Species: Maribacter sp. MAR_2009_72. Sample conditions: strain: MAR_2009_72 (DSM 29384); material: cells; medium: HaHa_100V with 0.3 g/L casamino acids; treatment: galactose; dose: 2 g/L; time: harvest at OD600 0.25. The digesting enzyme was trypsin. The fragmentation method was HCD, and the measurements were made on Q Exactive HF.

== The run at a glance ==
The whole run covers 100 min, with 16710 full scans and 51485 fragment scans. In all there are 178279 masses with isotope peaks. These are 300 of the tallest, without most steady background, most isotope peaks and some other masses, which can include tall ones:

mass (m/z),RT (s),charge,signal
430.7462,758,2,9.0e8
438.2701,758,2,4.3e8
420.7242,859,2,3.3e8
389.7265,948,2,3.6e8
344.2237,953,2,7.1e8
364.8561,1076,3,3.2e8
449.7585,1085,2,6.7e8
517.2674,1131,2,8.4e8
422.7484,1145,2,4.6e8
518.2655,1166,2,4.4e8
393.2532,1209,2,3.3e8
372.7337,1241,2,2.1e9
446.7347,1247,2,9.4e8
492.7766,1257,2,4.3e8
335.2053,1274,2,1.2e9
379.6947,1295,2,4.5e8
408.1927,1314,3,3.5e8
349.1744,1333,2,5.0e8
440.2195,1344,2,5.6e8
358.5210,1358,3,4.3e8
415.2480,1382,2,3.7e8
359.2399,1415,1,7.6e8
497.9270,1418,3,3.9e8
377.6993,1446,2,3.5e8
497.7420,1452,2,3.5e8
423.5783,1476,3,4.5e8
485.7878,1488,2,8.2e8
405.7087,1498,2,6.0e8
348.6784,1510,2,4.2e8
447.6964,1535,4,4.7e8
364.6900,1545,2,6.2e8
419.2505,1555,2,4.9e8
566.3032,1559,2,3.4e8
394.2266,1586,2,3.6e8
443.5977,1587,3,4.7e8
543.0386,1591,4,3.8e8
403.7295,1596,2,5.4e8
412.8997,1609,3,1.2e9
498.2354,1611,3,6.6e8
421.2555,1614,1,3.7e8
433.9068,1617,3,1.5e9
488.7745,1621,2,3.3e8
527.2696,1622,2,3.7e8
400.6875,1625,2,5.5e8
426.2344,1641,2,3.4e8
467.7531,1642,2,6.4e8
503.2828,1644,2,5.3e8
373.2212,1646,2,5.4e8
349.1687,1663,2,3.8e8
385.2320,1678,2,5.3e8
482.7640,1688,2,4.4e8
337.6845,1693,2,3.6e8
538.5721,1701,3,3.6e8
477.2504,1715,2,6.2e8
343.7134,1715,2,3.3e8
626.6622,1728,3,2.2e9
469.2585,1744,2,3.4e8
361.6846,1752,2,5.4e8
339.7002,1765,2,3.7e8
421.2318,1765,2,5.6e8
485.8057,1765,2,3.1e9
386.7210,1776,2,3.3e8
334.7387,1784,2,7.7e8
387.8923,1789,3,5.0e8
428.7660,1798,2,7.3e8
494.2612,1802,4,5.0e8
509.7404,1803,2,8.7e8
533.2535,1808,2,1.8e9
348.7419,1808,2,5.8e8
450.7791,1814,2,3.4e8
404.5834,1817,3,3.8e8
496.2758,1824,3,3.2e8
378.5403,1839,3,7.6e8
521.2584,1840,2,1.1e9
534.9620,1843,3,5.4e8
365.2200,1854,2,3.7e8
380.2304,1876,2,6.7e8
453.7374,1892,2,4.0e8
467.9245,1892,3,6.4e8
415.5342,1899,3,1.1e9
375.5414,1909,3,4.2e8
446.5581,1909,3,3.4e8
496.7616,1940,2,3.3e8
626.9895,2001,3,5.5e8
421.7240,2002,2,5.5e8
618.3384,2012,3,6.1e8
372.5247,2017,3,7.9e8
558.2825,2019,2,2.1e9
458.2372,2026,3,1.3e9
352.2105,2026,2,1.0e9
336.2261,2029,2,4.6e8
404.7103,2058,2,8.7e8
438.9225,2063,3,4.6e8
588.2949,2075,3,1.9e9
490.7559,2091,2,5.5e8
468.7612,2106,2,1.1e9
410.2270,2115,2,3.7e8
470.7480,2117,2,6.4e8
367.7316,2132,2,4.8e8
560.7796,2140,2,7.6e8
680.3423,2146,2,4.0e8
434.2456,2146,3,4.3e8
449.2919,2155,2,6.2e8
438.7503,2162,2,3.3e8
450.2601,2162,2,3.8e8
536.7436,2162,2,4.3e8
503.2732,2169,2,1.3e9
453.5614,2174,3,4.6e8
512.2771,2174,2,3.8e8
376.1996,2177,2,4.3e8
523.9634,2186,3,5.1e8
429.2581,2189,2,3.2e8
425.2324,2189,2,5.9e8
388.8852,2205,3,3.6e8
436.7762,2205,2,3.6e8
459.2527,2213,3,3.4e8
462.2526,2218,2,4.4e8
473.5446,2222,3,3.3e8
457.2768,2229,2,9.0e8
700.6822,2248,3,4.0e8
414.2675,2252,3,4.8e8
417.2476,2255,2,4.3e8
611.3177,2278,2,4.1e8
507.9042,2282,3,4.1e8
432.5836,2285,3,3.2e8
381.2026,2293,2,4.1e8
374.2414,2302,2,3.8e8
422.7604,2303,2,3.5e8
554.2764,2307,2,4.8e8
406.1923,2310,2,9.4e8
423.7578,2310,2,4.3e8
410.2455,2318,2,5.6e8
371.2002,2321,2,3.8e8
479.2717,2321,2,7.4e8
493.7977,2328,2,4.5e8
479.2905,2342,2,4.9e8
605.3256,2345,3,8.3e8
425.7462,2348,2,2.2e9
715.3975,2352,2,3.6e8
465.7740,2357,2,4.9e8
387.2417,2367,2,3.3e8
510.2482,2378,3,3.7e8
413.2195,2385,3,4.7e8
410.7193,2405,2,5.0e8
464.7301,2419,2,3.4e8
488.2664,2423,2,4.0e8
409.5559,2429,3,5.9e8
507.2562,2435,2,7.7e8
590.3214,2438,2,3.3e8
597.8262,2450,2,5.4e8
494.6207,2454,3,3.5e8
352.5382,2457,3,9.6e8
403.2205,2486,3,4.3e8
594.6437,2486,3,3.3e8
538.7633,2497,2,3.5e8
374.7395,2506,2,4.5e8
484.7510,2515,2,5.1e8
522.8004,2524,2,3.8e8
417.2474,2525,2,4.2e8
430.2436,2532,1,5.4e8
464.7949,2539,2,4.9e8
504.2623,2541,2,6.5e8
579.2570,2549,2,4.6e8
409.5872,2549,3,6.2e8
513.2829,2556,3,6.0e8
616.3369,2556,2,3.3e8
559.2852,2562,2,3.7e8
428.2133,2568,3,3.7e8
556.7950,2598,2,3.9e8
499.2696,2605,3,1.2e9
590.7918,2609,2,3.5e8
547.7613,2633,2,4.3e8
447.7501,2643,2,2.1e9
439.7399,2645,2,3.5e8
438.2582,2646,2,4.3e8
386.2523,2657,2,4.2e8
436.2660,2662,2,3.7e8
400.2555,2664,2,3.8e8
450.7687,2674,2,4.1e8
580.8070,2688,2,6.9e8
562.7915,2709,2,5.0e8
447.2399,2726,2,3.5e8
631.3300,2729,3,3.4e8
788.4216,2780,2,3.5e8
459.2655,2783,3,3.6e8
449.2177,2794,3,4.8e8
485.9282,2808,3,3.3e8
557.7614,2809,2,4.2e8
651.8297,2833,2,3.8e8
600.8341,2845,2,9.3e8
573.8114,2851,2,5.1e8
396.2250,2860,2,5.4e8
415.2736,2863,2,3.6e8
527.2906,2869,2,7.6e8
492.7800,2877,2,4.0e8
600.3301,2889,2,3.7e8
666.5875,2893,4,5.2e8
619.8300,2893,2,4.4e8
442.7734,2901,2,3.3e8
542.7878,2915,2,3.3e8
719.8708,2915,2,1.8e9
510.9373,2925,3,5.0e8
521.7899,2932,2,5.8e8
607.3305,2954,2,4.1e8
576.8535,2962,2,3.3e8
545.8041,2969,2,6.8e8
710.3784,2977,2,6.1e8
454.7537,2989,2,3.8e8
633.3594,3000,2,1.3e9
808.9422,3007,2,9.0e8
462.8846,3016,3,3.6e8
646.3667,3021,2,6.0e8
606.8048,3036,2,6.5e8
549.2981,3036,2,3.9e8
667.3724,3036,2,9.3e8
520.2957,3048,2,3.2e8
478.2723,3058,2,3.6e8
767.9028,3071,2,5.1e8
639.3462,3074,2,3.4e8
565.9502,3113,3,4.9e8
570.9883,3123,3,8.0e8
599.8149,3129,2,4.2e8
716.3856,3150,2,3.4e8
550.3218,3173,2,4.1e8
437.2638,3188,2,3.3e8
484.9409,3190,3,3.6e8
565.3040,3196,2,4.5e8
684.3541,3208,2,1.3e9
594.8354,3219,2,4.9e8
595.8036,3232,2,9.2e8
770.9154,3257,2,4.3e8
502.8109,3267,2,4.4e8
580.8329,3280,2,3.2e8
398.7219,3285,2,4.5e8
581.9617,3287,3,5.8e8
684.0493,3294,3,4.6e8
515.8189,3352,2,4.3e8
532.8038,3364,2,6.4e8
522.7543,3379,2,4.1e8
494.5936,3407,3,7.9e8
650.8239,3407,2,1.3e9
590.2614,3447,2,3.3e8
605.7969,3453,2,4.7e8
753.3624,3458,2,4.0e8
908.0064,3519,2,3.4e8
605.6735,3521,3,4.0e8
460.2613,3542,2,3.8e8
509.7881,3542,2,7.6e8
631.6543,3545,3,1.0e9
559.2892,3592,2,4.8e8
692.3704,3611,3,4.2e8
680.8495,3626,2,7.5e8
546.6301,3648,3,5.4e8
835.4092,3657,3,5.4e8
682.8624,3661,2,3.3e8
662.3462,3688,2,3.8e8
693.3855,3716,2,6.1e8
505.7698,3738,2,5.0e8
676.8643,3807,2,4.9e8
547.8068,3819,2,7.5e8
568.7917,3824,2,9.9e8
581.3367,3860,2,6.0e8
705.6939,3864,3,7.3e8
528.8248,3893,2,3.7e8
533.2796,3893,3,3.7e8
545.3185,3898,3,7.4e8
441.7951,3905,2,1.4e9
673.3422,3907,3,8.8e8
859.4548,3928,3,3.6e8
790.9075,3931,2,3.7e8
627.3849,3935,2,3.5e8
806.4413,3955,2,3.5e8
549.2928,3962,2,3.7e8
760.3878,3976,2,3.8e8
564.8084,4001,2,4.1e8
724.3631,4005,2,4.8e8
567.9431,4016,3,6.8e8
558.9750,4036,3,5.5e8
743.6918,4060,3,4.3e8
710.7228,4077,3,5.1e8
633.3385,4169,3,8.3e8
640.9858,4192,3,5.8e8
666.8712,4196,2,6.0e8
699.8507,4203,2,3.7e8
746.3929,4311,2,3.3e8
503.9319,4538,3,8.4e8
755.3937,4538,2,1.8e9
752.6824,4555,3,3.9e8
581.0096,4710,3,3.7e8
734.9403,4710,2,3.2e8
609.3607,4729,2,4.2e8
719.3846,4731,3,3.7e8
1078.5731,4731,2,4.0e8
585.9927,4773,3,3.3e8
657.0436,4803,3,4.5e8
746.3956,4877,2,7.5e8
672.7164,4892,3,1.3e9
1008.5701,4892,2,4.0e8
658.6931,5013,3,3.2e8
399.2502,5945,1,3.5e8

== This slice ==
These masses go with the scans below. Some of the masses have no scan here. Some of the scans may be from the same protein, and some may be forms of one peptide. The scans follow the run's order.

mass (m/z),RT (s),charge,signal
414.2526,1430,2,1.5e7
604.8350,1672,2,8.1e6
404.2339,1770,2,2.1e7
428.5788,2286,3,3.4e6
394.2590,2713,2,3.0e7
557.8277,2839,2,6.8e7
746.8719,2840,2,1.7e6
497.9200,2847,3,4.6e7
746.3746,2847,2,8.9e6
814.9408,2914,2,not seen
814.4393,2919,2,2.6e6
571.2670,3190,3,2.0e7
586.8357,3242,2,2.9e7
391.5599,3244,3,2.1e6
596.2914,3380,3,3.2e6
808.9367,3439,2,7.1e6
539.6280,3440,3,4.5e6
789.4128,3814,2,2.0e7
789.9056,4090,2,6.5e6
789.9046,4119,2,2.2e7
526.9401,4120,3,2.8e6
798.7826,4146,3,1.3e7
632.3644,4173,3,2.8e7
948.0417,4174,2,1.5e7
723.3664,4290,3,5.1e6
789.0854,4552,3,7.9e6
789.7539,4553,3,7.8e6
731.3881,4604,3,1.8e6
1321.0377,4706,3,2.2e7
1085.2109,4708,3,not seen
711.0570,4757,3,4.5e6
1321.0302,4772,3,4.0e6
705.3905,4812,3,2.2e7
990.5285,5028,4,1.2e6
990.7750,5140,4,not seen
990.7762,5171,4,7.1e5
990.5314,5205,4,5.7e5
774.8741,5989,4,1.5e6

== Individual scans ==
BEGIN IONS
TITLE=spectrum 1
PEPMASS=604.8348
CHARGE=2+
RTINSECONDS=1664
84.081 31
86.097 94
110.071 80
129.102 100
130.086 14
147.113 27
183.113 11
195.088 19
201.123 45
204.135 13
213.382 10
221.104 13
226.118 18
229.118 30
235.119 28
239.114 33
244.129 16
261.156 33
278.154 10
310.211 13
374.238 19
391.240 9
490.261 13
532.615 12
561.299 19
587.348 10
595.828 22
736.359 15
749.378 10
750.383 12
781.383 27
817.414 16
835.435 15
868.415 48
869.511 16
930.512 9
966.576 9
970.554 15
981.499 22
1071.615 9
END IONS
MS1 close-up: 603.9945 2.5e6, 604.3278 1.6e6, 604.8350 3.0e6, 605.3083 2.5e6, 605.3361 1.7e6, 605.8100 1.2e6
Peak annotations:
m/z 129.102: y1-H2O
m/z 86.097: immonium L/I
m/z 110.071: immonium H
m/z 261.156: y2
m/z 239.114: b2
m/z 84.081: immonium K-NH3
m/z 147.113: y1
m/z 595.828: precursor-H2O^2+
m/z 374.238: y3
m/z 817.414: b8-H2O
m/z 244.129: y2-NH3
m/z 869.511: y8
m/z 970.554: y9
m/z 835.435: b8
m/z 736.359: b7
m/z 130.086: y1-NH3
m/z 221.104: b2-H2O
m/z 930.512: b9-H2O
m/z 1071.615: y10
Shortlist:
- HTTPDALVINK - 99%

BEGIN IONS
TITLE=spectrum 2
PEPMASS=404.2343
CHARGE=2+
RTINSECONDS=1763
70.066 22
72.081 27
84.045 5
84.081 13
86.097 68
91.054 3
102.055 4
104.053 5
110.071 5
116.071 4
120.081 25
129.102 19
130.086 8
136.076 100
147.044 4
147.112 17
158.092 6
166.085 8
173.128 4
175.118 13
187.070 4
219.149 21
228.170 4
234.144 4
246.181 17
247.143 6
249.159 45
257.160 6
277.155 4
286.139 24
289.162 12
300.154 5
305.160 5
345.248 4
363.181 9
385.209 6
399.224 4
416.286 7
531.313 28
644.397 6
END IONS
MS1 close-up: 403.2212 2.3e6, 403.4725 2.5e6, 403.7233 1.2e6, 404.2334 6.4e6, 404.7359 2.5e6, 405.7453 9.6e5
Peak annotations:
m/z 136.076: immonium Y
m/z 86.097: immonium L/I
m/z 249.159: a2
m/z 531.313: y5
m/z 72.081: immonium V
m/z 286.139: DAV internal
m/z 129.102: y1-H2O
m/z 246.181: y2
m/z 147.112: y1
m/z 84.081: immonium K-NH3
m/z 130.086: y1-NH3
m/z 416.286: y4
m/z 644.397: y6
m/z 385.209: DAVV internal
m/z 300.154: IDA internal
m/z 345.248: y3
m/z 277.155: b2
m/z 187.070: DA internal
m/z 399.224: IDAV internal
m/z 228.170: y2-H2O
Shortlist:
- YIDAVVK - 98%

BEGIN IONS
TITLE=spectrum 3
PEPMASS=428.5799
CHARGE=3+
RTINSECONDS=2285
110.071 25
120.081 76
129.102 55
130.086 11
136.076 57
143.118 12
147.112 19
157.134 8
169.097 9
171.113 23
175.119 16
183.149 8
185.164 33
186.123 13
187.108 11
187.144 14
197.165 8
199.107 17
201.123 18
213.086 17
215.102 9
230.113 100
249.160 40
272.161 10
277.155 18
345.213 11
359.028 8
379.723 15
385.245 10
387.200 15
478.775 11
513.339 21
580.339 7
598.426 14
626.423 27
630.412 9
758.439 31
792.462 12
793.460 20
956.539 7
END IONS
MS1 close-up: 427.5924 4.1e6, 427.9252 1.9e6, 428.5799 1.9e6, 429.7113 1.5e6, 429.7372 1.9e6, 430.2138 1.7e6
Peak annotations:
m/z 129.102: y1-H2O
m/z 758.439: y7
m/z 147.112: y1
m/z 379.723: y7^2+
m/z 130.086: y1-NH3
m/z 478.775: y9^2+
m/z 187.108: a2
m/z 215.102: b2
m/z 956.539: y9
Shortlist:
- VDLPTPLKSGEK - 90%

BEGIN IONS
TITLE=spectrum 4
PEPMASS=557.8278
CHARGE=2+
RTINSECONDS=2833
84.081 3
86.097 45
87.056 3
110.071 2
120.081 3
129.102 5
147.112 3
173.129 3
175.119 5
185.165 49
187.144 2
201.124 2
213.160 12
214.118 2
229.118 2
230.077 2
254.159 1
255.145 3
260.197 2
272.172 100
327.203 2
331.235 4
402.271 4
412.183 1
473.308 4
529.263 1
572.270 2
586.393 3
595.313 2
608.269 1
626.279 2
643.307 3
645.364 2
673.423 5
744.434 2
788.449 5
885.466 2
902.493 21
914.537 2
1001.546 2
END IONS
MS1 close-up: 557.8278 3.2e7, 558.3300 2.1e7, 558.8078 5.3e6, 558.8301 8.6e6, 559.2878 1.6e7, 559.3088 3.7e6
Peak annotations:
m/z 185.165: a2
m/z 86.097: immonium L/I
m/z 902.493: y9
m/z 213.160: b2
m/z 788.449: y8
m/z 673.423: y7
m/z 129.102: y1-H2O
m/z 473.308: y5
m/z 402.271: y4
m/z 331.235: y3
m/z 147.112: y1
m/z 84.081: immonium K-NH3
m/z 173.129: SL-CO internal
m/z 586.393: y6
m/z 87.056: immonium N
m/z 885.466: y9-NH3
m/z 260.197: y2
m/z 214.118: VN internal
m/z 327.203: b3
m/z 201.124: SL internal
m/z 230.077: ND internal
m/z 529.263: b5
Shortlist:
- LVNDSLAAALK - 99%

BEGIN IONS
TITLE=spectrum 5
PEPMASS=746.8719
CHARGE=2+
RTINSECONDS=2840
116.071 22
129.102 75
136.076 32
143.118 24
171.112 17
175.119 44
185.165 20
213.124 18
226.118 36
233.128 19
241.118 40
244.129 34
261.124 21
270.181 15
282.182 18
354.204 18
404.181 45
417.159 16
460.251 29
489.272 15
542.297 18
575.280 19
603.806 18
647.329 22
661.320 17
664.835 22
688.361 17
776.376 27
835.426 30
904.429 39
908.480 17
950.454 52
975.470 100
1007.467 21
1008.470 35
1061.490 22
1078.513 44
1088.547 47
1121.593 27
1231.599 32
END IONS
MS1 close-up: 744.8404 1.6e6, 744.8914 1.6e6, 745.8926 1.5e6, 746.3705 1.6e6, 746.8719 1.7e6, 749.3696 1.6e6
Peak annotations:
m/z 950.454: y8
m/z 1078.513: y9
m/z 175.119: y1
m/z 835.426: y7
m/z 460.251: y4
m/z 143.118: a2
m/z 1061.490: y9-NH3
m/z 575.280: y5
m/z 542.297: b5
m/z 603.806: y10^2+
m/z 661.320: y11^2+
m/z 171.112: b2
m/z 688.361: y6
Shortlist:
- AVDKQDFLDAVDR isolated at M+1 - 99%

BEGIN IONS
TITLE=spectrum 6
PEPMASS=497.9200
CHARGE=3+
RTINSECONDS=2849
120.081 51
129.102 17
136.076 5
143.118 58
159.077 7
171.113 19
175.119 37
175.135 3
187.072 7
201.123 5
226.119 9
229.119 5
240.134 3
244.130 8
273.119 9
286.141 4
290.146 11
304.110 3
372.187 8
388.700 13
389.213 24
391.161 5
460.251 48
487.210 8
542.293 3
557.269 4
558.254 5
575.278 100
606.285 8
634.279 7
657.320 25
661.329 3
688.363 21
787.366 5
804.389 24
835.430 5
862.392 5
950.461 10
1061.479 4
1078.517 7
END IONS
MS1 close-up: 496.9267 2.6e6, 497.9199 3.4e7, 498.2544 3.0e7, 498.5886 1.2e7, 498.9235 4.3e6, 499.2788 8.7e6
Peak annotations:
m/z 575.278: y5
m/z 143.118: a2
m/z 120.081: immonium F
m/z 460.251: y4
m/z 175.119: y1
m/z 657.320: b6
m/z 389.213: y3
m/z 804.389: b7
m/z 688.363: y6
m/z 171.113: b2
m/z 290.146: y2
m/z 950.461: y8
m/z 273.119: y2-NH3
m/z 372.187: y3-NH3
m/z 244.130: DK internal
m/z 159.077: DA-CO internal
m/z 1078.517: y9
m/z 187.072: DA internal
m/z 558.254: y5-NH3
m/z 229.119: LD internal
m/z 835.430: y7
m/z 787.366: b7-NH3
m/z 391.161: QDF internal
m/z 201.123: LD-CO internal
m/z 286.141: b3
m/z 557.269: y5-H2O
m/z 542.293: b5
m/z 661.329: y11^2+
Shortlist:
- AVDKQDFLDAVDR - 99%

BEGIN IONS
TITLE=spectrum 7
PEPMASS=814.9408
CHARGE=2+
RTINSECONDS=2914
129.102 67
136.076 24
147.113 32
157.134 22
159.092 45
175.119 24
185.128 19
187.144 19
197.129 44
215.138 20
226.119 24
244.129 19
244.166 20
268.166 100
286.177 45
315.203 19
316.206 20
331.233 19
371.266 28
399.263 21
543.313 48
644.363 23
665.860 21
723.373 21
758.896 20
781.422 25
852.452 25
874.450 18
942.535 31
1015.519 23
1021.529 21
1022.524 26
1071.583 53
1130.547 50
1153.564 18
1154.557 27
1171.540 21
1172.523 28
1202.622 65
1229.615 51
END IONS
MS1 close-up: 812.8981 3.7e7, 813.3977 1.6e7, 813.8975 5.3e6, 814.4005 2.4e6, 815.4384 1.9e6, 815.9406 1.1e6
Peak annotations:
m/z 268.166: b3-H2O
m/z 129.102: y1-H2O
m/z 1229.615: y11
m/z 1130.547: y10
m/z 543.313: y5
m/z 286.177: b3
m/z 197.129: b2-H2O
m/z 147.113: y1
m/z 371.266: a4
m/z 852.452: y8
m/z 781.422: y7
m/z 136.076: immonium Y
m/z 1015.519: y9
m/z 644.363: y6
m/z 157.134: AI-CO internal
m/z 399.263: b4
m/z 215.138: b2
m/z 331.233: y3
m/z 187.144: a2
m/z 185.128: AI internal
Shortlist:
- ITAIVDYAHTPDALK isolated at M+1 - 99%

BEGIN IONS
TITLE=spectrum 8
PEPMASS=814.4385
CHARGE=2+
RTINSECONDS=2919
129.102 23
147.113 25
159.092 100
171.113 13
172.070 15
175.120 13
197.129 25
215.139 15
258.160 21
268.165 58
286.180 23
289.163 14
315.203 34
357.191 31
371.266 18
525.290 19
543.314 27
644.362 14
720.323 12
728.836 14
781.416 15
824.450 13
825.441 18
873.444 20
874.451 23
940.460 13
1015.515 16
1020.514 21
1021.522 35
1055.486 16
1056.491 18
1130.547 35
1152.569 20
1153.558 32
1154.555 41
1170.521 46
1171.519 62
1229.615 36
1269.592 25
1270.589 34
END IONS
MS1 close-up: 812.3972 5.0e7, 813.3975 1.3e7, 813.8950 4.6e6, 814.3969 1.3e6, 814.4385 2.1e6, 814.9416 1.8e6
Peak annotations:
m/z 268.165: b3-H2O
m/z 1229.615: y11
m/z 1130.547: y10
m/z 543.314: y5
m/z 147.113: y1
m/z 197.129: b2-H2O
m/z 129.102: y1-H2O
m/z 286.180: b3
m/z 1015.515: y9
m/z 215.139: b2
m/z 781.416: y7
m/z 644.362: y6
Shortlist:
- ITAIVDYAHTPDALK - 99%

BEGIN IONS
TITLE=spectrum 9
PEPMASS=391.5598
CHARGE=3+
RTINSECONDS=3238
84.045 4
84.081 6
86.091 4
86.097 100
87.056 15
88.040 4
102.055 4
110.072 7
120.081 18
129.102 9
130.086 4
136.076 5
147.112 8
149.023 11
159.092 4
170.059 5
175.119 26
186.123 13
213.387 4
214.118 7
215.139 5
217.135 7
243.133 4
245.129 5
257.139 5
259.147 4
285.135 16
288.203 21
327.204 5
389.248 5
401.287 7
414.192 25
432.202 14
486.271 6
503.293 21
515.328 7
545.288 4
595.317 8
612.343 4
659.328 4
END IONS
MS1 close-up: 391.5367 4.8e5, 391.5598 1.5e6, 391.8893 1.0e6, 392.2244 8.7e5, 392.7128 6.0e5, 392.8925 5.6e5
Peak annotations:
m/z 86.097: immonium L/I
m/z 175.119: y1
m/z 288.203: y2
m/z 503.293: y4
m/z 87.056: a1
m/z 186.123: a2
m/z 214.118: b2
m/z 486.271: y4-NH3
m/z 327.204: b3
m/z 389.248: y3
m/z 215.139: TI internal
m/z 84.045: immonium E-H2O
m/z 243.133: LE internal
m/z 102.055: immonium E
Shortlist:
- NVLETINTLR - 99%
Another precursor seems to contribute: HFFINNLLR, 3+, precursor 391.89. Ions: b2 285.135, y3 401.287, b3 432.202, y4 515.328, b4 545.288, b5 659.328

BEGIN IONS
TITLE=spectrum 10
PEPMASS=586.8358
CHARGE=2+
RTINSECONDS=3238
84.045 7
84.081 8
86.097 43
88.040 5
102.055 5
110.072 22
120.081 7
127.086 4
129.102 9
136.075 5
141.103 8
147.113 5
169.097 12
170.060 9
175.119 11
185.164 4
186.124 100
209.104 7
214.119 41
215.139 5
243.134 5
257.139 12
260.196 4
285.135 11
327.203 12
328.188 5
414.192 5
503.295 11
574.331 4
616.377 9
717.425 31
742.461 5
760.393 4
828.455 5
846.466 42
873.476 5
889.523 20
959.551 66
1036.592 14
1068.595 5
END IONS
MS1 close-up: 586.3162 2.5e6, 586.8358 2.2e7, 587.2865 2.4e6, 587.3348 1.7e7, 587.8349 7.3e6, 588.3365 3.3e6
The same neutral mass as scan 9, in a different charge state and at about the same time. Recurring here: that scan's b2, b3, y1 and y4.
Peak annotations:
m/z 186.124: a2
m/z 959.551: y8
m/z 86.097: immonium L/I
m/z 846.466: y7
m/z 214.119: b2
m/z 717.425: y6
m/z 327.203: b3
m/z 175.119: y1
m/z 503.295: y4
m/z 616.377: y5
m/z 84.045: immonium E-H2O
m/z 828.455: y7-H2O
m/z 102.055: immonium E
m/z 243.134: LE internal
m/z 215.139: TI internal
Shortlist:
- NVLETINTLR - 99%

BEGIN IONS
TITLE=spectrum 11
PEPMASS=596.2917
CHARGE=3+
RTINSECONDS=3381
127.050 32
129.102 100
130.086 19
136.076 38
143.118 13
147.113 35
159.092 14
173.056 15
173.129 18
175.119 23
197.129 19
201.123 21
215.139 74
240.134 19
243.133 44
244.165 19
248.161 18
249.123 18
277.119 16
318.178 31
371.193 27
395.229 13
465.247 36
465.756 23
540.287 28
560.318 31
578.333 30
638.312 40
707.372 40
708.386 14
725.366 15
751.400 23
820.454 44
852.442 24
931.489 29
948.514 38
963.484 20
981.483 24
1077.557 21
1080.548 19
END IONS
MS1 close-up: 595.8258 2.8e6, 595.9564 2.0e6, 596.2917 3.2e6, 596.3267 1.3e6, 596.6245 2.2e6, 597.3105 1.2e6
Peak annotations:
m/z 129.102: y1-H2O
m/z 638.312: y5
m/z 147.113: y1
m/z 981.483: y8
m/z 852.442: y7
m/z 751.400: y6
m/z 963.484: y8-H2O
m/z 1080.548: y9
m/z 130.086: y1-NH3
m/z 248.161: y2
m/z 725.366: y12-NH3^2+
m/z 173.056: b2
m/z 395.229: y3
Shortlist:
- GDFEEKVETLNEFTK isolated at M+1 - 99%

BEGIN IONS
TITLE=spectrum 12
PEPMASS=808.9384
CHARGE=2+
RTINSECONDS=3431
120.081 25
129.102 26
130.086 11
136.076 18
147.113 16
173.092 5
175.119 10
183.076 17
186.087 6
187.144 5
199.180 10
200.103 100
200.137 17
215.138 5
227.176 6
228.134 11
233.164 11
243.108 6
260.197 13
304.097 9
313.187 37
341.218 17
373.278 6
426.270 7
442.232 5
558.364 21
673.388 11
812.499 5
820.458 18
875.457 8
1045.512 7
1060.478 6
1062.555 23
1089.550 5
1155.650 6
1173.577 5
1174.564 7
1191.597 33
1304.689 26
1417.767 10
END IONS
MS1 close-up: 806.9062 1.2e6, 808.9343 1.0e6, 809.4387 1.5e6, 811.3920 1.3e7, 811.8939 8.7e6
Peak annotations:
m/z 200.103: b2
m/z 313.187: b3
m/z 1191.597: y10
m/z 1304.689: y11
m/z 129.102: y1-H2O
m/z 120.081: immonium F
m/z 1062.555: y9
m/z 558.364: y5
m/z 820.458: y7
m/z 183.076: b2-NH3
m/z 147.113: y1
m/z 260.197: y2
m/z 673.388: y6
m/z 130.086: y1-NH3
m/z 1417.767: y12
m/z 199.180: IL-CO internal
m/z 1174.564: y10-NH3
m/z 426.270: b4
m/z 373.278: y3
m/z 243.108: NQ internal
m/z 227.176: IL internal
m/z 186.087: GQ internal
m/z 1173.577: y10-H2O
Shortlist:
- AQILENQFDGQLLK - 99%

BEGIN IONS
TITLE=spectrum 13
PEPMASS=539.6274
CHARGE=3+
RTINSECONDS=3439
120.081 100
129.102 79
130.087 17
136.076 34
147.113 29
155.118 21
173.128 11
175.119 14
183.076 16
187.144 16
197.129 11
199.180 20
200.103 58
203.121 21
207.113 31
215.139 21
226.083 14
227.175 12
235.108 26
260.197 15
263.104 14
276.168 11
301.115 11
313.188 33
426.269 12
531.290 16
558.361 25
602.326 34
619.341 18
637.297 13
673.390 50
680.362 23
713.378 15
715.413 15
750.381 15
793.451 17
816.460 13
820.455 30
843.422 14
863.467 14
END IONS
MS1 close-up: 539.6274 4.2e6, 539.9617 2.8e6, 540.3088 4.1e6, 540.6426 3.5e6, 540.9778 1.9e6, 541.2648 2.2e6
Same neutral mass as scan 12, at another charge and at about the same time. The peaks in common include scan 12's b2, b3, b4, y1, y2, y5, y6 and y7.
Peak annotations:
m/z 120.081: immonium F
m/z 129.102: y1-H2O
m/z 200.103: b2
m/z 673.390: y6
m/z 313.188: b3
m/z 820.455: y7
m/z 147.113: y1
m/z 235.108: FD-CO internal
m/z 558.361: y5
m/z 199.180: IL-CO internal
m/z 130.087: y1-NH3
m/z 183.076: b2-NH3
m/z 187.144: y3^2+
m/z 260.197: y2
m/z 263.104: FD internal
m/z 227.175: IL internal
m/z 426.269: b4
m/z 301.115: DGQ internal
Shortlist:
- AQILENQFDGQLLK - 99%

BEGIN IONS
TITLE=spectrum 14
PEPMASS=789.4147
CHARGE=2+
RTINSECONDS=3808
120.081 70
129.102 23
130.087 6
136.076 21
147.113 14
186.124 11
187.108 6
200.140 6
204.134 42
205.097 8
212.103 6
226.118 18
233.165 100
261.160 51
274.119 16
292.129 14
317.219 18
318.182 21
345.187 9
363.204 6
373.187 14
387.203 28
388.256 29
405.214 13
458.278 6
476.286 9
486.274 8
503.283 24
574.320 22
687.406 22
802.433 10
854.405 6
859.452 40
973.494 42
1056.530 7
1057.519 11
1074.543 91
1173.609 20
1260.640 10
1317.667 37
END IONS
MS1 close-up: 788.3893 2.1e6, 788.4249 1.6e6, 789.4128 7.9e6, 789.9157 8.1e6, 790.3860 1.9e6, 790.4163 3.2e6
Peak annotations:
m/z 233.165: a2
m/z 1074.543: y11
m/z 120.081: immonium F
m/z 261.160: b2
m/z 973.494: y10
m/z 204.134: y2
m/z 859.452: y9
m/z 1317.667: y14
m/z 388.256: y4
m/z 387.203: b4-H2O
m/z 503.283: y5
m/z 129.102: y1-H2O
m/z 687.406: y7
m/z 574.320: y6
m/z 318.182: b3
m/z 1173.609: y12
m/z 317.219: y3
m/z 274.119: FGS-H2O internal
m/z 292.129: FGS internal
m/z 147.113: y1
m/z 405.214: b4
m/z 186.124: y2-H2O
m/z 1260.640: y13
m/z 802.433: y8
m/z 486.274: b5-H2O
m/z 205.097: FG internal
m/z 1056.530: y11-H2O
m/z 130.087: y1-NH3
m/z 187.108: y2-NH3
Shortlist:
- LFGSVTNGDLADALGK - 99%

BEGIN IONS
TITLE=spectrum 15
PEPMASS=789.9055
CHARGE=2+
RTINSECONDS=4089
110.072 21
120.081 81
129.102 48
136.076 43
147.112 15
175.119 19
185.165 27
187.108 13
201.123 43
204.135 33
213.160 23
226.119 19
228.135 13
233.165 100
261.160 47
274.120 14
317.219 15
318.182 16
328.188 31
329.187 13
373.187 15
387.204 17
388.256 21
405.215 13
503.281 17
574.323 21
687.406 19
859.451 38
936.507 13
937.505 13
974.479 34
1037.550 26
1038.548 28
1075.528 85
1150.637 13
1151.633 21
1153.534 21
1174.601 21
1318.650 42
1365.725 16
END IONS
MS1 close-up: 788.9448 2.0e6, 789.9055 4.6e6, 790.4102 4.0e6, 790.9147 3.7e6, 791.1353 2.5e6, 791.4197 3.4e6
Relative to scan 14, the neutral mass is about 0.98 Da heavier. The peaks in common include scan 14's y1, y2, y3, y4, y5, y6, y7 and y9. Moved by the same mass: that scan's y10 to 974.479, y11 to 1075.528, y12 to 1174.601, y14 to 1318.650.
Peak annotations:
m/z 233.165: a2
m/z 1075.528: y11
m/z 120.081: immonium F
m/z 129.102: y1-H2O
m/z 261.160: b2
m/z 201.123: VT internal
m/z 1318.650: y14
m/z 859.451: y9
m/z 974.479: y10
m/z 204.135: y2
m/z 388.256: y4
m/z 574.323: y6
m/z 1174.601: y12
m/z 687.406: y7
m/z 503.281: y5
m/z 387.204: b4-H2O
m/z 318.182: b3
m/z 147.112: y1
m/z 317.219: y3
m/z 405.215: b4
m/z 187.108: y2-NH3
Shortlist:
- LFGSVTN(+0.98)GDLADALGK - 99%

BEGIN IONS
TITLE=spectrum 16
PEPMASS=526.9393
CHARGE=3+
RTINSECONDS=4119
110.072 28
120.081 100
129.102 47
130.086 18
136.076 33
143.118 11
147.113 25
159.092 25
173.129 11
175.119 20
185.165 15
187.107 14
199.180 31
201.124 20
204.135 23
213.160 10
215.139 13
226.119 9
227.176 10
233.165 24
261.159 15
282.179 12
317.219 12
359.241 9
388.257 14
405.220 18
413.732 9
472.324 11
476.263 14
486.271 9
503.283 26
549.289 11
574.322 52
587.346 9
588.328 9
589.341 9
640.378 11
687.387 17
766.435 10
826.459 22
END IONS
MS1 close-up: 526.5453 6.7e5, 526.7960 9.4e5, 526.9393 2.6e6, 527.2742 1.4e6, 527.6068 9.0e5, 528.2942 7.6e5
The same neutral mass as scan 15, at another charge. Recurring here: that scan's b2, y1, y2, y3, y4, y5 and y6.
Peak annotations:
m/z 120.081: immonium F
m/z 574.322: y6
m/z 129.102: y1-H2O
m/z 503.283: y5
m/z 147.113: y1
m/z 233.165: a2
m/z 204.135: y2
m/z 201.124: VT internal
m/z 130.086: y1-NH3
m/z 261.159: b2
m/z 187.107: y2-NH3
m/z 388.257: y4
m/z 317.219: y3
m/z 173.129: VT-CO internal
m/z 486.271: b5-H2O
Shortlist:
- LFGSVTN(+0.98)GDLADALGK - 90%

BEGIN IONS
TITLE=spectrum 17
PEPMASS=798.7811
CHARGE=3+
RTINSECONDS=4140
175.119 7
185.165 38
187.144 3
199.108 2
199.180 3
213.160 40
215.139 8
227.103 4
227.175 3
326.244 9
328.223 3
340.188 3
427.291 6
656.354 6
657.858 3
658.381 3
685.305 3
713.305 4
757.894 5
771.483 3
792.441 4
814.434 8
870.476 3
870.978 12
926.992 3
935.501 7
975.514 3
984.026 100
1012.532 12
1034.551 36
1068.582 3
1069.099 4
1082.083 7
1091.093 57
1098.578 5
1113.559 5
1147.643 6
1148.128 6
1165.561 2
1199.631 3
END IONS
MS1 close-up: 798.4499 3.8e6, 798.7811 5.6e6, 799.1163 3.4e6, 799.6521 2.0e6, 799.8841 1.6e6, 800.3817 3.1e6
Peak annotations:
m/z 984.026: y16^2+
m/z 1091.093: y18^2+
m/z 213.160: b2
m/z 185.165: a2
m/z 1034.551: y17^2+
m/z 870.978: y14^2+
m/z 1012.532: y8-NH3
m/z 326.244: b3
m/z 814.434: y13^2+
m/z 215.139: LT internal
m/z 1082.083: y18-H2O^2+
m/z 175.119: y1
m/z 935.501: y15^2+
m/z 1147.643: y19^2+
m/z 427.291: b4
m/z 757.894: y12^2+
m/z 792.441: precursor-H2O^3+
m/z 227.103: PE internal
m/z 187.144: LT-CO internal
m/z 227.175: LL internal
m/z 199.180: LL-CO internal
m/z 340.188: PEL internal
m/z 328.223: LLT internal
m/z 975.514: y16-NH3^2+
m/z 657.858: y10^2+
m/z 926.992: y15-NH3^2+
m/z 199.108: TP internal
Shortlist:
- VLLTPELIAEREEEIQILER isolated at M+1 - 99%

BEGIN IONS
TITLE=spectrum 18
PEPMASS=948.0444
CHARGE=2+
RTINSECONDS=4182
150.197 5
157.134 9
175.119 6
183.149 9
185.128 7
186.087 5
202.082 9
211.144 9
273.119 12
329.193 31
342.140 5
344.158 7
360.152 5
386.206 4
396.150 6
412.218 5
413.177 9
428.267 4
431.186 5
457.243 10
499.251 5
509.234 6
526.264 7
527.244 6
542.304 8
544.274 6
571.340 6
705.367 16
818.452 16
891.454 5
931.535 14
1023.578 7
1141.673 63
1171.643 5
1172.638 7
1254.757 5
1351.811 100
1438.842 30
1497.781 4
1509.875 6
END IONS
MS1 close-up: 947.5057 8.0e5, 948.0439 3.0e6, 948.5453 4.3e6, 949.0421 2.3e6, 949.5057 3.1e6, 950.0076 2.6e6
Peak annotations:
m/z 1351.811: y12
m/z 1141.673: y10
m/z 329.193: y3
m/z 1438.842: y13
m/z 818.452: y7
m/z 705.367: y6
m/z 931.535: y8
m/z 273.119: SNA internal
m/z 457.243: b5
m/z 157.134: a2
m/z 211.144: PL internal
m/z 202.082: SN internal
m/z 183.149: PL-CO internal
m/z 542.304: y5
m/z 185.128: b2
m/z 526.264: b6-H2O
m/z 571.340: y10^2+
m/z 1509.875: y14
m/z 527.244: b6-NH3
m/z 175.119: y1
m/z 544.274: b6
m/z 1254.757: y11
m/z 360.152: SNAS internal
m/z 186.087: NA internal
m/z 386.206: b4
Shortlist:
- AISNASPLPIILYNVPGR - 99%

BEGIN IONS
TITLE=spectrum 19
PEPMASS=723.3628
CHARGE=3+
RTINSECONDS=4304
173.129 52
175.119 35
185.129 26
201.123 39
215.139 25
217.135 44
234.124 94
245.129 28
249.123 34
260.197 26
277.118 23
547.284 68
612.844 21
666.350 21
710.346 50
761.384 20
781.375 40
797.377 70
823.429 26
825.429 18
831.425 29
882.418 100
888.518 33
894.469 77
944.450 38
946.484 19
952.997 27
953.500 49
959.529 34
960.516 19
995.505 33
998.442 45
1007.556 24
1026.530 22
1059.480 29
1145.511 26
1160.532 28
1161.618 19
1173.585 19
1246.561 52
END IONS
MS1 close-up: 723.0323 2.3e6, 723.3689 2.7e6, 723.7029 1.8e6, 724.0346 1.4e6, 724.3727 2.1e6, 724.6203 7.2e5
Peak annotations:
m/z 882.418: y7
m/z 710.346: b7-NH3
m/z 781.375: y6
m/z 995.505: y8
m/z 823.429: b8-NH3
m/z 260.197: y2
m/z 1026.530: b10
m/z 666.350: y5
m/z 1173.585: b11
Shortlist:
- ANNIKEGIDAFITDYNELK - 90%
Another precursor seems to contribute: LTGLHETAAITDFSYGISDR, 3+, precursor 723.03. Ions: y1 175.119, b2 215.139, y5 547.284, y7 797.377, b9 894.469, y8 944.450, b10 1007.556, y9 1059.480, y10 1160.532

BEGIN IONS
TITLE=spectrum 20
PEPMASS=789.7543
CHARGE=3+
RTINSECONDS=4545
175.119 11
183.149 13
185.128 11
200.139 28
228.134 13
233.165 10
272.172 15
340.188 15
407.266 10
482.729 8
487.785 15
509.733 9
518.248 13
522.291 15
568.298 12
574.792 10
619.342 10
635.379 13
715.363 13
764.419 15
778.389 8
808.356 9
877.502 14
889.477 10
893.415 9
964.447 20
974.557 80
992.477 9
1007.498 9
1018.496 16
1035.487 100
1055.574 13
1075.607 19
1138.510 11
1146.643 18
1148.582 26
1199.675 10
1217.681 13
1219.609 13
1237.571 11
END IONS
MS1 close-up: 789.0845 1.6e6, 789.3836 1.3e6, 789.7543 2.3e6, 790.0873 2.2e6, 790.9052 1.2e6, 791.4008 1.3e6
Peak annotations:
m/z 1035.487: b10
m/z 974.557: y8
m/z 200.139: a2
m/z 1148.582: b11
m/z 964.447: b9
m/z 1075.607: y9
m/z 1146.643: y10
m/z 487.785: y8^2+
m/z 522.291: y4
m/z 340.188: PLE internal
m/z 764.419: y6
m/z 877.502: y7
m/z 228.134: b2
m/z 518.248: b10^2+
m/z 635.379: y5
m/z 1219.609: b12
m/z 1217.681: y11
m/z 715.363: PLEIDF internal
m/z 568.298: PLEID internal
m/z 185.128: AI internal
m/z 1199.675: y11-H2O
m/z 407.266: y3
m/z 574.792: b11^2+
m/z 893.415: b8
m/z 509.733: b10-NH3^2+
m/z 1007.498: a10
m/z 482.729: b9^2+
m/z 778.389: b7
Shortlist:
- NIQDGHLDAAIAATPLEIDFIK isolated at M+2 - 99%

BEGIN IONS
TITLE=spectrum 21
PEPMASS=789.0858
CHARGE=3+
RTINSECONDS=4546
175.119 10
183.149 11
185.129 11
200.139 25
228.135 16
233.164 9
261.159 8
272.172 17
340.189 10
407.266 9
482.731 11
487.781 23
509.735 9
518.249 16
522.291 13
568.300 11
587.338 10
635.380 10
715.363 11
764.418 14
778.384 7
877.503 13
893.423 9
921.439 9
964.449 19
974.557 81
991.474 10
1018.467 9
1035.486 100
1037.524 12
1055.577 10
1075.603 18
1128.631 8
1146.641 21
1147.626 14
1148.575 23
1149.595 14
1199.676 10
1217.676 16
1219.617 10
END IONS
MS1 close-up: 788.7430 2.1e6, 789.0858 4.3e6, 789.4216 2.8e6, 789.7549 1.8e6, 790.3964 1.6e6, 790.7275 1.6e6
Peak annotations:
m/z 1035.486: b10
m/z 974.557: y8
m/z 200.139: a2
m/z 1148.575: b11
m/z 487.781: y8^2+
m/z 1146.641: y10
m/z 964.449: b9
m/z 1075.603: y9
m/z 518.249: b10^2+
m/z 228.135: b2
m/z 1217.676: y11
m/z 764.418: y6
m/z 877.503: y7
m/z 522.291: y4
m/z 185.129: AI internal
m/z 715.363: PLEIDF internal
m/z 568.300: PLEID internal
m/z 482.731: b9^2+
m/z 340.189: PLE internal
m/z 1199.676: y11-H2O
m/z 1219.617: b12
m/z 635.380: y5
m/z 233.164: FI-CO internal
m/z 509.735: b10-NH3^2+
m/z 1018.467: b10-NH3
m/z 407.266: y3
m/z 261.159: FI internal
m/z 1128.631: y10-H2O
m/z 778.384: b7
Shortlist:
- NIQDGHLDAAIAATPLEIDFIK - 99%

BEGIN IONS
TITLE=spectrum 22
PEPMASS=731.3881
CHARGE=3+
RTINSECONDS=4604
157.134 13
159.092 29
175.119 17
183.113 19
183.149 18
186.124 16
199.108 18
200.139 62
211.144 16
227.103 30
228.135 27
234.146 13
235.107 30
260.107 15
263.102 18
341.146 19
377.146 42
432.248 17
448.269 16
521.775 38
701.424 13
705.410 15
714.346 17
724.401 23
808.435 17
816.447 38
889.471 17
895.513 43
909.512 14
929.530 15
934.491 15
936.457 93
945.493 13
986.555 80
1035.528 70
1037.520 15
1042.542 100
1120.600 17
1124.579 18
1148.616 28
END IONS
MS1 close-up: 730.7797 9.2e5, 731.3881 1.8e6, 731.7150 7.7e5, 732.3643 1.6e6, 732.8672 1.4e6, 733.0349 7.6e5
Peak annotations:
m/z 1042.542: y9
m/z 936.457: b7
m/z 1035.528: b8
m/z 521.775: y9^2+
m/z 816.447: y7
m/z 1148.616: b9
m/z 341.146: PEN internal
m/z 945.493: y8
Shortlist:
- LRQFFEDVIPENIDDLVK isolated at M+2 - 90%

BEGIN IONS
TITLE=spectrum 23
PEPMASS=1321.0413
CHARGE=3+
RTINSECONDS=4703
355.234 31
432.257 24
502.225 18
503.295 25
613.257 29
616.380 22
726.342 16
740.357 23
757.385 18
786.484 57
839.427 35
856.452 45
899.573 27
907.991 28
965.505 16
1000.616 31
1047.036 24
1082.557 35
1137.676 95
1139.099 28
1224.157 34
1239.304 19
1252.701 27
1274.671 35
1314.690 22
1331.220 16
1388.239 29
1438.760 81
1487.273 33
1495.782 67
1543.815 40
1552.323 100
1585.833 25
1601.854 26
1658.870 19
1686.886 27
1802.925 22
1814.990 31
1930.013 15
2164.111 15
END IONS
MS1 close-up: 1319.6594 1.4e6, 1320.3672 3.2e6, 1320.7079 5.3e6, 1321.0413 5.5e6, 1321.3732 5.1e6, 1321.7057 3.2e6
Peak annotations:
m/z 1552.323: y29^2+
m/z 1137.676: y11
m/z 1438.760: y14
m/z 1495.782: y28^2+
m/z 786.484: y8
m/z 856.452: b8
m/z 1543.815: y29-NH3^2+
m/z 1274.671: y24^2+
m/z 839.427: b8-NH3
m/z 1082.557: y20^2+
m/z 1224.157: y23^2+
m/z 1487.273: y28-NH3^2+
m/z 355.234: b3
m/z 1814.990: y17
m/z 1000.616: y10
m/z 1388.239: y26^2+
m/z 907.991: y17^2+
m/z 1139.099: y21^2+
m/z 899.573: y9
m/z 1252.701: y12
m/z 1686.886: y16
m/z 1601.854: y30^2+
m/z 503.295: y5
m/z 1585.833: y15
m/z 432.257: y4
m/z 1047.036: y19^2+
m/z 740.357: b7-NH3
m/z 1802.925: y34^2+
m/z 616.380: y6
m/z 1314.690: precursor-NH3^3+
m/z 1658.870: y31^2+
m/z 757.385: b7
m/z 965.505: y18^2+
m/z 1331.220: y25^2+
m/z 1930.013: y18
m/z 2164.111: y20
Shortlist:
- LLQSSNNVLNTNLTGLLAYDKTFGEDHTIGLLAGVTR isolated at M+2 - 99%

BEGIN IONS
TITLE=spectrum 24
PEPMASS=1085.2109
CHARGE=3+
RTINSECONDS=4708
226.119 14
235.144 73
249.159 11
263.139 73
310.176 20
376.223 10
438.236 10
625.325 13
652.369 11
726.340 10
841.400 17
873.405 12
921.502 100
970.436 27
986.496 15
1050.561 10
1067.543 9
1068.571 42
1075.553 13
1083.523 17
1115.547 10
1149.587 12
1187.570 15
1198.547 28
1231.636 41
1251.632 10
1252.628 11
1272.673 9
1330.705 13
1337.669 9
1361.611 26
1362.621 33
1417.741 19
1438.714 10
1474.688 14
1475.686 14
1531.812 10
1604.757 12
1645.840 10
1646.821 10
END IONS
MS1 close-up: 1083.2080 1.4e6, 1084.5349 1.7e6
Peak annotations:
m/z 921.502: y8
m/z 1149.587: y10
m/z 249.159: a2
m/z 1645.840: b14
m/z 1531.812: b13
Shortlist:
- LYWTENLTLKPTANSN(+0.98)QELDGAWLFATR - 15%
- LYWTENLTLKPTAN(+0.98)SNQELDGAWLFATR - 10%
- LYWTENLTLKPTANSNQ(+0.98)ELDGAWLFATR - 5%
- LYWTENLTLKPTANSNQELDGAWLFATR isolated at M+1 - 5%

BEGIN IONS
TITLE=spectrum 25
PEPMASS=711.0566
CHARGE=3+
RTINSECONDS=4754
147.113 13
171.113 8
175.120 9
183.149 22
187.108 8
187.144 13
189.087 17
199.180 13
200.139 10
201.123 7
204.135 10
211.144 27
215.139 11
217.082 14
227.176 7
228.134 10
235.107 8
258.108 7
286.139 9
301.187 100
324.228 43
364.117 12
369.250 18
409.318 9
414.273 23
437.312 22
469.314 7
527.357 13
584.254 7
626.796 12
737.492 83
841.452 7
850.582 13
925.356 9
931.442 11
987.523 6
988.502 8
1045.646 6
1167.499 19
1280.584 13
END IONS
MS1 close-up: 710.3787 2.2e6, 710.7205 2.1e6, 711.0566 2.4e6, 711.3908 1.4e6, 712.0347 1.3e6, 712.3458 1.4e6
Peak annotations:
m/z 301.187: y3
m/z 737.492: y7
m/z 324.228: ILP internal
m/z 211.144: LP internal
m/z 414.273: y4
m/z 437.312: ILPI internal
m/z 183.149: LP-CO internal
m/z 1167.499: b10
m/z 369.250: y7^2+
m/z 189.087: a2
m/z 217.082: b2
m/z 147.113: y1
m/z 199.180: IL-CO internal
m/z 1280.584: b11
m/z 527.357: y5
m/z 850.582: y8
m/z 364.117: b3
m/z 228.134: NI internal
m/z 204.135: y2
m/z 200.139: NI-CO internal
m/z 925.356: b8
m/z 187.108: y2-NH3
m/z 227.176: IL internal
m/z 584.254: b10^2+
m/z 469.314: IKNI internal
Shortlist:
- SEM(+15.99)FGDEIKNILPIILPGK isolated at M+1 - 99%

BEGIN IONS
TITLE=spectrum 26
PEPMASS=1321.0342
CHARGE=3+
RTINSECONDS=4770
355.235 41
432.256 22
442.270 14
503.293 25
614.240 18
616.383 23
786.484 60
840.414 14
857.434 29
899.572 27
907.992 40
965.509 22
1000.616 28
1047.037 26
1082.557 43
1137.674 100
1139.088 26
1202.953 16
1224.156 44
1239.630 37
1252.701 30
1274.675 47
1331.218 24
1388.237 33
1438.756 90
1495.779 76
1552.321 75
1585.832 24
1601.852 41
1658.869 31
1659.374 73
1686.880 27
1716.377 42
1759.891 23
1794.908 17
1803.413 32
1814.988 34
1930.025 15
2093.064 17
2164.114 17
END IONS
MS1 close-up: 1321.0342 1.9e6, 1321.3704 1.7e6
Peak annotations:
m/z 1137.674: y11
m/z 1438.756: y14
m/z 1495.779: y28^2+
m/z 1552.321: y29^2+
m/z 1659.374: y31^2+ M+1
m/z 786.484: y8
m/z 1274.675: y24^2+
m/z 1224.156: y23^2+
m/z 1082.557: y20^2+
m/z 1716.377: y32^2+
m/z 355.235: b3
m/z 1601.852: y30^2+
m/z 907.992: y17^2+
m/z 1814.988: y17
m/z 1388.237: y26^2+
m/z 1803.413: y34^2+
m/z 1658.869: y31^2+
m/z 1252.701: y12
m/z 857.434: b8
m/z 1000.616: y10
m/z 899.572: y9
m/z 1686.880: y16
m/z 1139.088: y21^2+
m/z 1047.037: y19^2+
m/z 503.293: y5
m/z 1331.218: y25^2+
m/z 1585.832: y15
m/z 1759.891: y33^2+
m/z 616.383: y6
m/z 432.256: y4
m/z 965.509: y18^2+
m/z 2164.114: y20
m/z 1794.908: y34-NH3^2+
m/z 2093.064: y19
m/z 1930.025: y18
m/z 442.270: b4
m/z 840.414: b8-NH3
Shortlist:
- LLQSSN(+0.98)NVLNTNLTGLLAYDKTFGEDHTIGLLAGVTR isolated at M+1 - 55%
- LLQSSNN(+0.98)VLNTNLTGLLAYDKTFGEDHTIGLLAGVTR isolated at M+1 - 30%

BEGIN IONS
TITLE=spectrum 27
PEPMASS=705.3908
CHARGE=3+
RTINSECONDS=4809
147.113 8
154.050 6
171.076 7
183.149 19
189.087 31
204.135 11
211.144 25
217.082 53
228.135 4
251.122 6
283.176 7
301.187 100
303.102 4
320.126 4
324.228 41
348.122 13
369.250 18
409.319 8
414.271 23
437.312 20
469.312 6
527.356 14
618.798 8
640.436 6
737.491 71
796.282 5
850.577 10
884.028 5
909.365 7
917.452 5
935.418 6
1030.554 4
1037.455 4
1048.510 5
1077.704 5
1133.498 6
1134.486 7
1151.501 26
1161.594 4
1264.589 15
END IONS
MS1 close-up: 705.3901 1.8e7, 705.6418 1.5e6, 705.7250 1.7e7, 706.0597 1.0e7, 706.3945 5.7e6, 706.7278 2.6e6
Peak annotations:
m/z 301.187: y3
m/z 737.491: y7
m/z 217.082: b2
m/z 324.228: ILP internal
m/z 189.087: a2
m/z 1151.501: b10
m/z 211.144: LP internal
m/z 414.271: y4
m/z 437.312: ILPI internal
m/z 183.149: LP-CO internal
m/z 369.250: y7^2+
m/z 1264.589: b11
m/z 527.356: y5
m/z 348.122: b3
m/z 204.135: y2
m/z 850.577: y8
m/z 147.113: y1
m/z 909.365: b8
m/z 1134.486: b10-NH3
m/z 283.176: y3-H2O
m/z 1133.498: b10-H2O
m/z 469.312: IKNI internal
m/z 640.436: y6
m/z 1077.704: y10
m/z 796.282: b7
m/z 884.028: y16^2+
m/z 1037.455: b9
m/z 228.135: NI internal
m/z 320.126: a3
Shortlist:
- SEMFGDEIKNILPIILPGK - 99%

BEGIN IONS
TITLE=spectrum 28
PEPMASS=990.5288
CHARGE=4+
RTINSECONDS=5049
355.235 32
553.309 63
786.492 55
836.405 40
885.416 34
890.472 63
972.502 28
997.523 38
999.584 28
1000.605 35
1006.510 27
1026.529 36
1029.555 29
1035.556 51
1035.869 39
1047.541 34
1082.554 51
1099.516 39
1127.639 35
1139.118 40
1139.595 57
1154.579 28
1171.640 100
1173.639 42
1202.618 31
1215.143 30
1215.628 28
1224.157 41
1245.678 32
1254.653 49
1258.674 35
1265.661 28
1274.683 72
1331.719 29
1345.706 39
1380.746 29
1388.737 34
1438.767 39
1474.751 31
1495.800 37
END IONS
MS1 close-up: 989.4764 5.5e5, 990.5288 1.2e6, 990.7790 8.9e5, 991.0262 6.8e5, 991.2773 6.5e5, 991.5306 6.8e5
Peak annotations:
m/z 1274.683: y24^2+
m/z 786.492: y8
m/z 1082.554: y20^2+
m/z 1224.157: y23^2+
m/z 1139.118: y21^2+
m/z 1345.706: b25-NH3^2+
m/z 1438.767: y14
m/z 997.523: y28^3+
m/z 1495.800: y28^2+
m/z 1000.605: y10
m/z 355.235: b3
m/z 1215.143: y23-H2O^2+
m/z 1215.628: y23-NH3^2+
m/z 1265.661: y24-H2O^2+
Shortlist:
- LLQSSNNVLNTNLTGLLAYDKTFGEDHTIGLLAGVTR - 90%

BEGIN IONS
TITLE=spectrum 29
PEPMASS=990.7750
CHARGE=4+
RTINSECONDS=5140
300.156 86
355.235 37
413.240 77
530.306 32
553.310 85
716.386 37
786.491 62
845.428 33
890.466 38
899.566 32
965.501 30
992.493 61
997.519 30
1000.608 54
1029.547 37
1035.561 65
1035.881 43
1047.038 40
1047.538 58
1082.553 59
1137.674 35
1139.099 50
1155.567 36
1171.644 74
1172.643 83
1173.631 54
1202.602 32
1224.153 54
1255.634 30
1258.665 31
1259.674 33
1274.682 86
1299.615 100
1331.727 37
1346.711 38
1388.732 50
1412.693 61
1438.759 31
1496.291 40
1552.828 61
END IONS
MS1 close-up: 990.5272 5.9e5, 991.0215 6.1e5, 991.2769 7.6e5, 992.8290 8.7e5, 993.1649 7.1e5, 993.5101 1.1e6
Peak annotations:
m/z 1274.682: y24^2+
m/z 1035.561: y29^3+
m/z 786.491: y8
m/z 1552.828: y29^2+
m/z 1082.553: y20^2+
m/z 1047.538: y19^2+ M+1
m/z 1224.153: y23^2+
m/z 1000.608: y10
m/z 1173.631: y33^3+
m/z 1139.099: y21^2+
m/z 1388.732: y26^2+
m/z 1047.038: y19^2+
m/z 1496.291: y28^2+
m/z 355.235: b3
m/z 1137.674: y11
m/z 1202.602: y34^3+
m/z 899.566: y9
m/z 1438.759: y14
m/z 965.501: y18^2+
Shortlist:
- LLQSSNNVLNTN(+0.98)LTGLLAYDKTFGEDHTIGLLAGVTR - 35%
- LLQSSNNVLN(+0.98)TNLTGLLAYDKTFGEDHTIGLLAGVTR - 20%
- LLQSSNNVLNTNLTGLLAYDKTFGEDHTIGLLAGVTR isolated at M+1 - 10%
- LLQSSN(+0.98)NVLNTNLTGLLAYDKTFGEDHTIGLLAGVTR - 10%

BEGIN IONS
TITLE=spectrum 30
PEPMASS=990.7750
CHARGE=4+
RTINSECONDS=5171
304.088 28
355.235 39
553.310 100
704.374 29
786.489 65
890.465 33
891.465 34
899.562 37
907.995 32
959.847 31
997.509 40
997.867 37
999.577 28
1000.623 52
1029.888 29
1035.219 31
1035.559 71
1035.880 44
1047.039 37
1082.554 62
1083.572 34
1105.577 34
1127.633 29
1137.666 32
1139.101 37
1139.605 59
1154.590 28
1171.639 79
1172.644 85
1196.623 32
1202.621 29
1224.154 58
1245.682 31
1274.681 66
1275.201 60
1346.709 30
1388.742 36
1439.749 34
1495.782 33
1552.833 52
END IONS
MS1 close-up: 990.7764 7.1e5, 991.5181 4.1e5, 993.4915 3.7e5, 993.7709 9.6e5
Peak annotations:
m/z 1035.559: y29^3+ M+1
m/z 1274.681: y24^2+
m/z 786.489: y8
m/z 1082.554: y20^2+
m/z 1139.605: y21^2+ M+1
m/z 1224.154: y23^2+
m/z 1000.623: y10
m/z 997.509: y28^3+
m/z 355.235: b3
m/z 1047.039: y19^2+
m/z 899.562: y9
m/z 1139.101: y21^2+
m/z 1083.572: b10
m/z 1495.782: y28^2+
m/z 1137.666: y11
m/z 907.995: y17^2+
m/z 1035.219: y29^3+
Shortlist:
- LLQSSNNVLNTNLTGLLAYDKTFGEDHTIGLLAGVTR isolated at M+1 - 30%
- LLQSSNNVLNTN(+0.98)LTGLLAYDKTFGEDHTIGLLAGVTR - 20%
- LLQSSN(+0.98)NVLNTNLTGLLAYDKTFGEDHTIGLLAGVTR - 15%
- LLQSSNNVLN(+0.98)TNLTGLLAYDKTFGEDHTIGLLAGVTR - 10%

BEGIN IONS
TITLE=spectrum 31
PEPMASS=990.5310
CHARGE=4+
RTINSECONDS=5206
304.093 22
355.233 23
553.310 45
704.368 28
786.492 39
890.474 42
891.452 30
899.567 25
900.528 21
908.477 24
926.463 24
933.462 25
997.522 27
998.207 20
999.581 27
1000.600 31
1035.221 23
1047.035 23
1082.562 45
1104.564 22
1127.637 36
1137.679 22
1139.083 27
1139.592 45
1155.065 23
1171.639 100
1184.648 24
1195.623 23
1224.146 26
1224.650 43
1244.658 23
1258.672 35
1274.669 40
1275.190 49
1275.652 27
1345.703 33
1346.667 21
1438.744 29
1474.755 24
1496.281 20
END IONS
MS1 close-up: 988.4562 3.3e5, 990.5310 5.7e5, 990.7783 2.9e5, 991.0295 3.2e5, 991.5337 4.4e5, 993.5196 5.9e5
The same precursor as scan 28, but 3 min later. Recurring here: scan 28's b3, y8, y10, y14, y20^2+, y23^2+, y24^2+ and y28^3+.
Peak annotations:
m/z 1139.592: y21^2+ M+1
m/z 1082.562: y20^2+
m/z 1224.650: y23^2+ M+1
m/z 1274.669: y24^2+
m/z 786.492: y8
m/z 1345.703: b25-NH3^2+
m/z 1000.600: y10
m/z 1438.744: y14
m/z 997.522: y28^3+
m/z 1139.083: y21^2+
m/z 1224.146: y23^2+
m/z 899.567: y9
m/z 1184.648: b11
m/z 1195.623: y22^2+
m/z 1035.221: y29^3+
m/z 355.233: b3
m/z 1047.035: y19^2+
m/z 1137.679: y11
Shortlist:
- LLQSSNNVLNTNLTGLLAYDKTFGEDHTIGLLAGVTR - 90%

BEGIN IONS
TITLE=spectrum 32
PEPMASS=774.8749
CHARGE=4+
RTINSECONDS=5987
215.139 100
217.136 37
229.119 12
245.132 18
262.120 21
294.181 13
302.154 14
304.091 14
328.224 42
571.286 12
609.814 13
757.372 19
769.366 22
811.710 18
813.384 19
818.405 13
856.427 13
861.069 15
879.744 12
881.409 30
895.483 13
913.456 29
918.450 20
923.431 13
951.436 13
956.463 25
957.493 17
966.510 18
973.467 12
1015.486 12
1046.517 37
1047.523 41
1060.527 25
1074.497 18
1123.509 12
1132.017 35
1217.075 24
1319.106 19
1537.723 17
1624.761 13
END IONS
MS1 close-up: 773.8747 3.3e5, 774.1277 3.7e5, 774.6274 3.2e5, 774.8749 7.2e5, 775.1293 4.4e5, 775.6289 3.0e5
Peak annotations:
m/z 215.139: b2
m/z 328.224: b3
m/z 217.136: LM-CO internal
m/z 1132.017: y19^2+
m/z 881.409: y14^2+
m/z 913.456: y7
m/z 1060.527: y8
m/z 1217.075: y21^2+
m/z 769.366: y12^2+
m/z 262.120: GFG internal
m/z 1319.106: y23^2+
m/z 757.372: y5
m/z 1074.497: y18^2+
m/z 811.710: y21^3+
m/z 245.132: LM internal
m/z 1537.723: y12
m/z 302.154: LMG internal
m/z 1624.761: y13
m/z 923.431: y24^3+
m/z 294.181: y2
m/z 856.427: y6
m/z 229.119: LD internal
m/z 1123.509: y19-NH3^2+
m/z 973.467: y16^2+
m/z 571.286: y4
m/z 879.744: y23^3+
Shortlist:
- TILMGFGLDSDAIHSPNEHFGVWNYFK isolated at M+1 - 99%

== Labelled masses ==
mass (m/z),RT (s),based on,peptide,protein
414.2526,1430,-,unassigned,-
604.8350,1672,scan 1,HTTPDALVINK,murE
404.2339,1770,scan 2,YIDAVVK,murE
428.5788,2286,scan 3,VDLPTPLKSGEK,-
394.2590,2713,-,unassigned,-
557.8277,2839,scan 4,LVNDSLAAALK,-
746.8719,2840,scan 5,AVDKQDFLDAVDR isolated at M+1,-
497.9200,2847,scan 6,AVDKQDFLDAVDR,-
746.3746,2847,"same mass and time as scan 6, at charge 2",AVDKQDFLDAVDR,-
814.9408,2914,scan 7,ITAIVDYAHTPDALK isolated at M+1,murE
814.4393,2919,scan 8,ITAIVDYAHTPDALK,murE
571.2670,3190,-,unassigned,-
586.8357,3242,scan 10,NVLETINTLR,murE
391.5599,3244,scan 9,NVLETINTLR,murE
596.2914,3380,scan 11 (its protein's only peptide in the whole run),GDFEEKVETLNEFTK isolated at M+1,precorrin-2 dehydrogenase (A0A1H4KVQ3) (rests on one peptide)
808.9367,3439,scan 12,AQILENQFDGQLLK,murE
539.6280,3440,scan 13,AQILENQFDGQLLK,murE
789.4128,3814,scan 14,LFGSVTNGDLADALGK,-
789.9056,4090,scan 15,LFGSVTN(+0.98)GDLADALGK,-
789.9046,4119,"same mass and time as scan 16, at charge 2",LFGSVTN(+0.98)GDLADALGK,-
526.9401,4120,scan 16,LFGSVTN(+0.98)GDLADALGK,-
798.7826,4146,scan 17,VLLTPELIAEREEEIQILER isolated at M+1,-
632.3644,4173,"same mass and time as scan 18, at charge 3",AISNASPLPIILYNVPGR,-
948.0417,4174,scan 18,AISNASPLPIILYNVPGR,-
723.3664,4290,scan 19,ANNIKEGIDAFITDYNELK,-
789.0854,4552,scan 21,NIQDGHLDAAIAATPLEIDFIK,-
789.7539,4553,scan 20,NIQDGHLDAAIAATPLEIDFIK isolated at M+2,-
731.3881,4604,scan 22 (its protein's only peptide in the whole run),LRQFFEDVIPENIDDLVK isolated at M+2,precorrin-2 dehydrogenase (A0A1H4KVQ3) (rests on one peptide)
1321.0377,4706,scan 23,LLQSSNNVLNTNLTGLLAYDKTFGEDHTIGLLAGVTR isolated at M+2,-
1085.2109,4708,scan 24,LYWTENLTLKPTANSN(+0.98)QELDGAWLFATR (only a guess),-
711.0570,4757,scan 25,SEM(+15.99)FGDEIKNILPIILPGK isolated at M+1,-
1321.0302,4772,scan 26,LLQSSN(+0.98)NVLNTNLTGLLAYDKTFGEDHTIGLLAGVTR isolated at M+1 (uncertain),-
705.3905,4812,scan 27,SEMFGDEIKNILPIILPGK,-
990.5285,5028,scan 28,LLQSSNNVLNTNLTGLLAYDKTFGEDHTIGLLAGVTR,-
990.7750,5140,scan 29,LLQSSNNVLNTN(+0.98)LTGLLAYDKTFGEDHTIGLLAGVTR (only a guess),-
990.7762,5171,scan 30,LLQSSNNVLNTNLTGLLAYDKTFGEDHTIGLLAGVTR isolated at M+1 (only a guess),-
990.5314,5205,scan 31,LLQSSNNVLNTNLTGLLAYDKTFGEDHTIGLLAGVTR,-
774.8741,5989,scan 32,TILMGFGLDSDAIHSPNEHFGVWNYFK isolated at M+1,-

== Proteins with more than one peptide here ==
- Scans 1, 2, 7, 8, 9, 10, 12 and 13: 5 peptides of UDP-N-acetylmuramoyl-L-alanyl-D-glutamate--2,6-diaminopimelate ligase (murE, A0ABY0U0Y7, Maribacter dokdonensis). These scans cover residues 53-59, 153-163, 267-280 and 339-363 of its 487 residues.
- Scans 11 and 22: 2 peptides of precorrin-2 dehydrogenase (SAMN05192540_1095, A0A1H4KVQ3, Maribacter dokdonensis). These scans cover residues 144-161 and 172-186 of its 194 residues.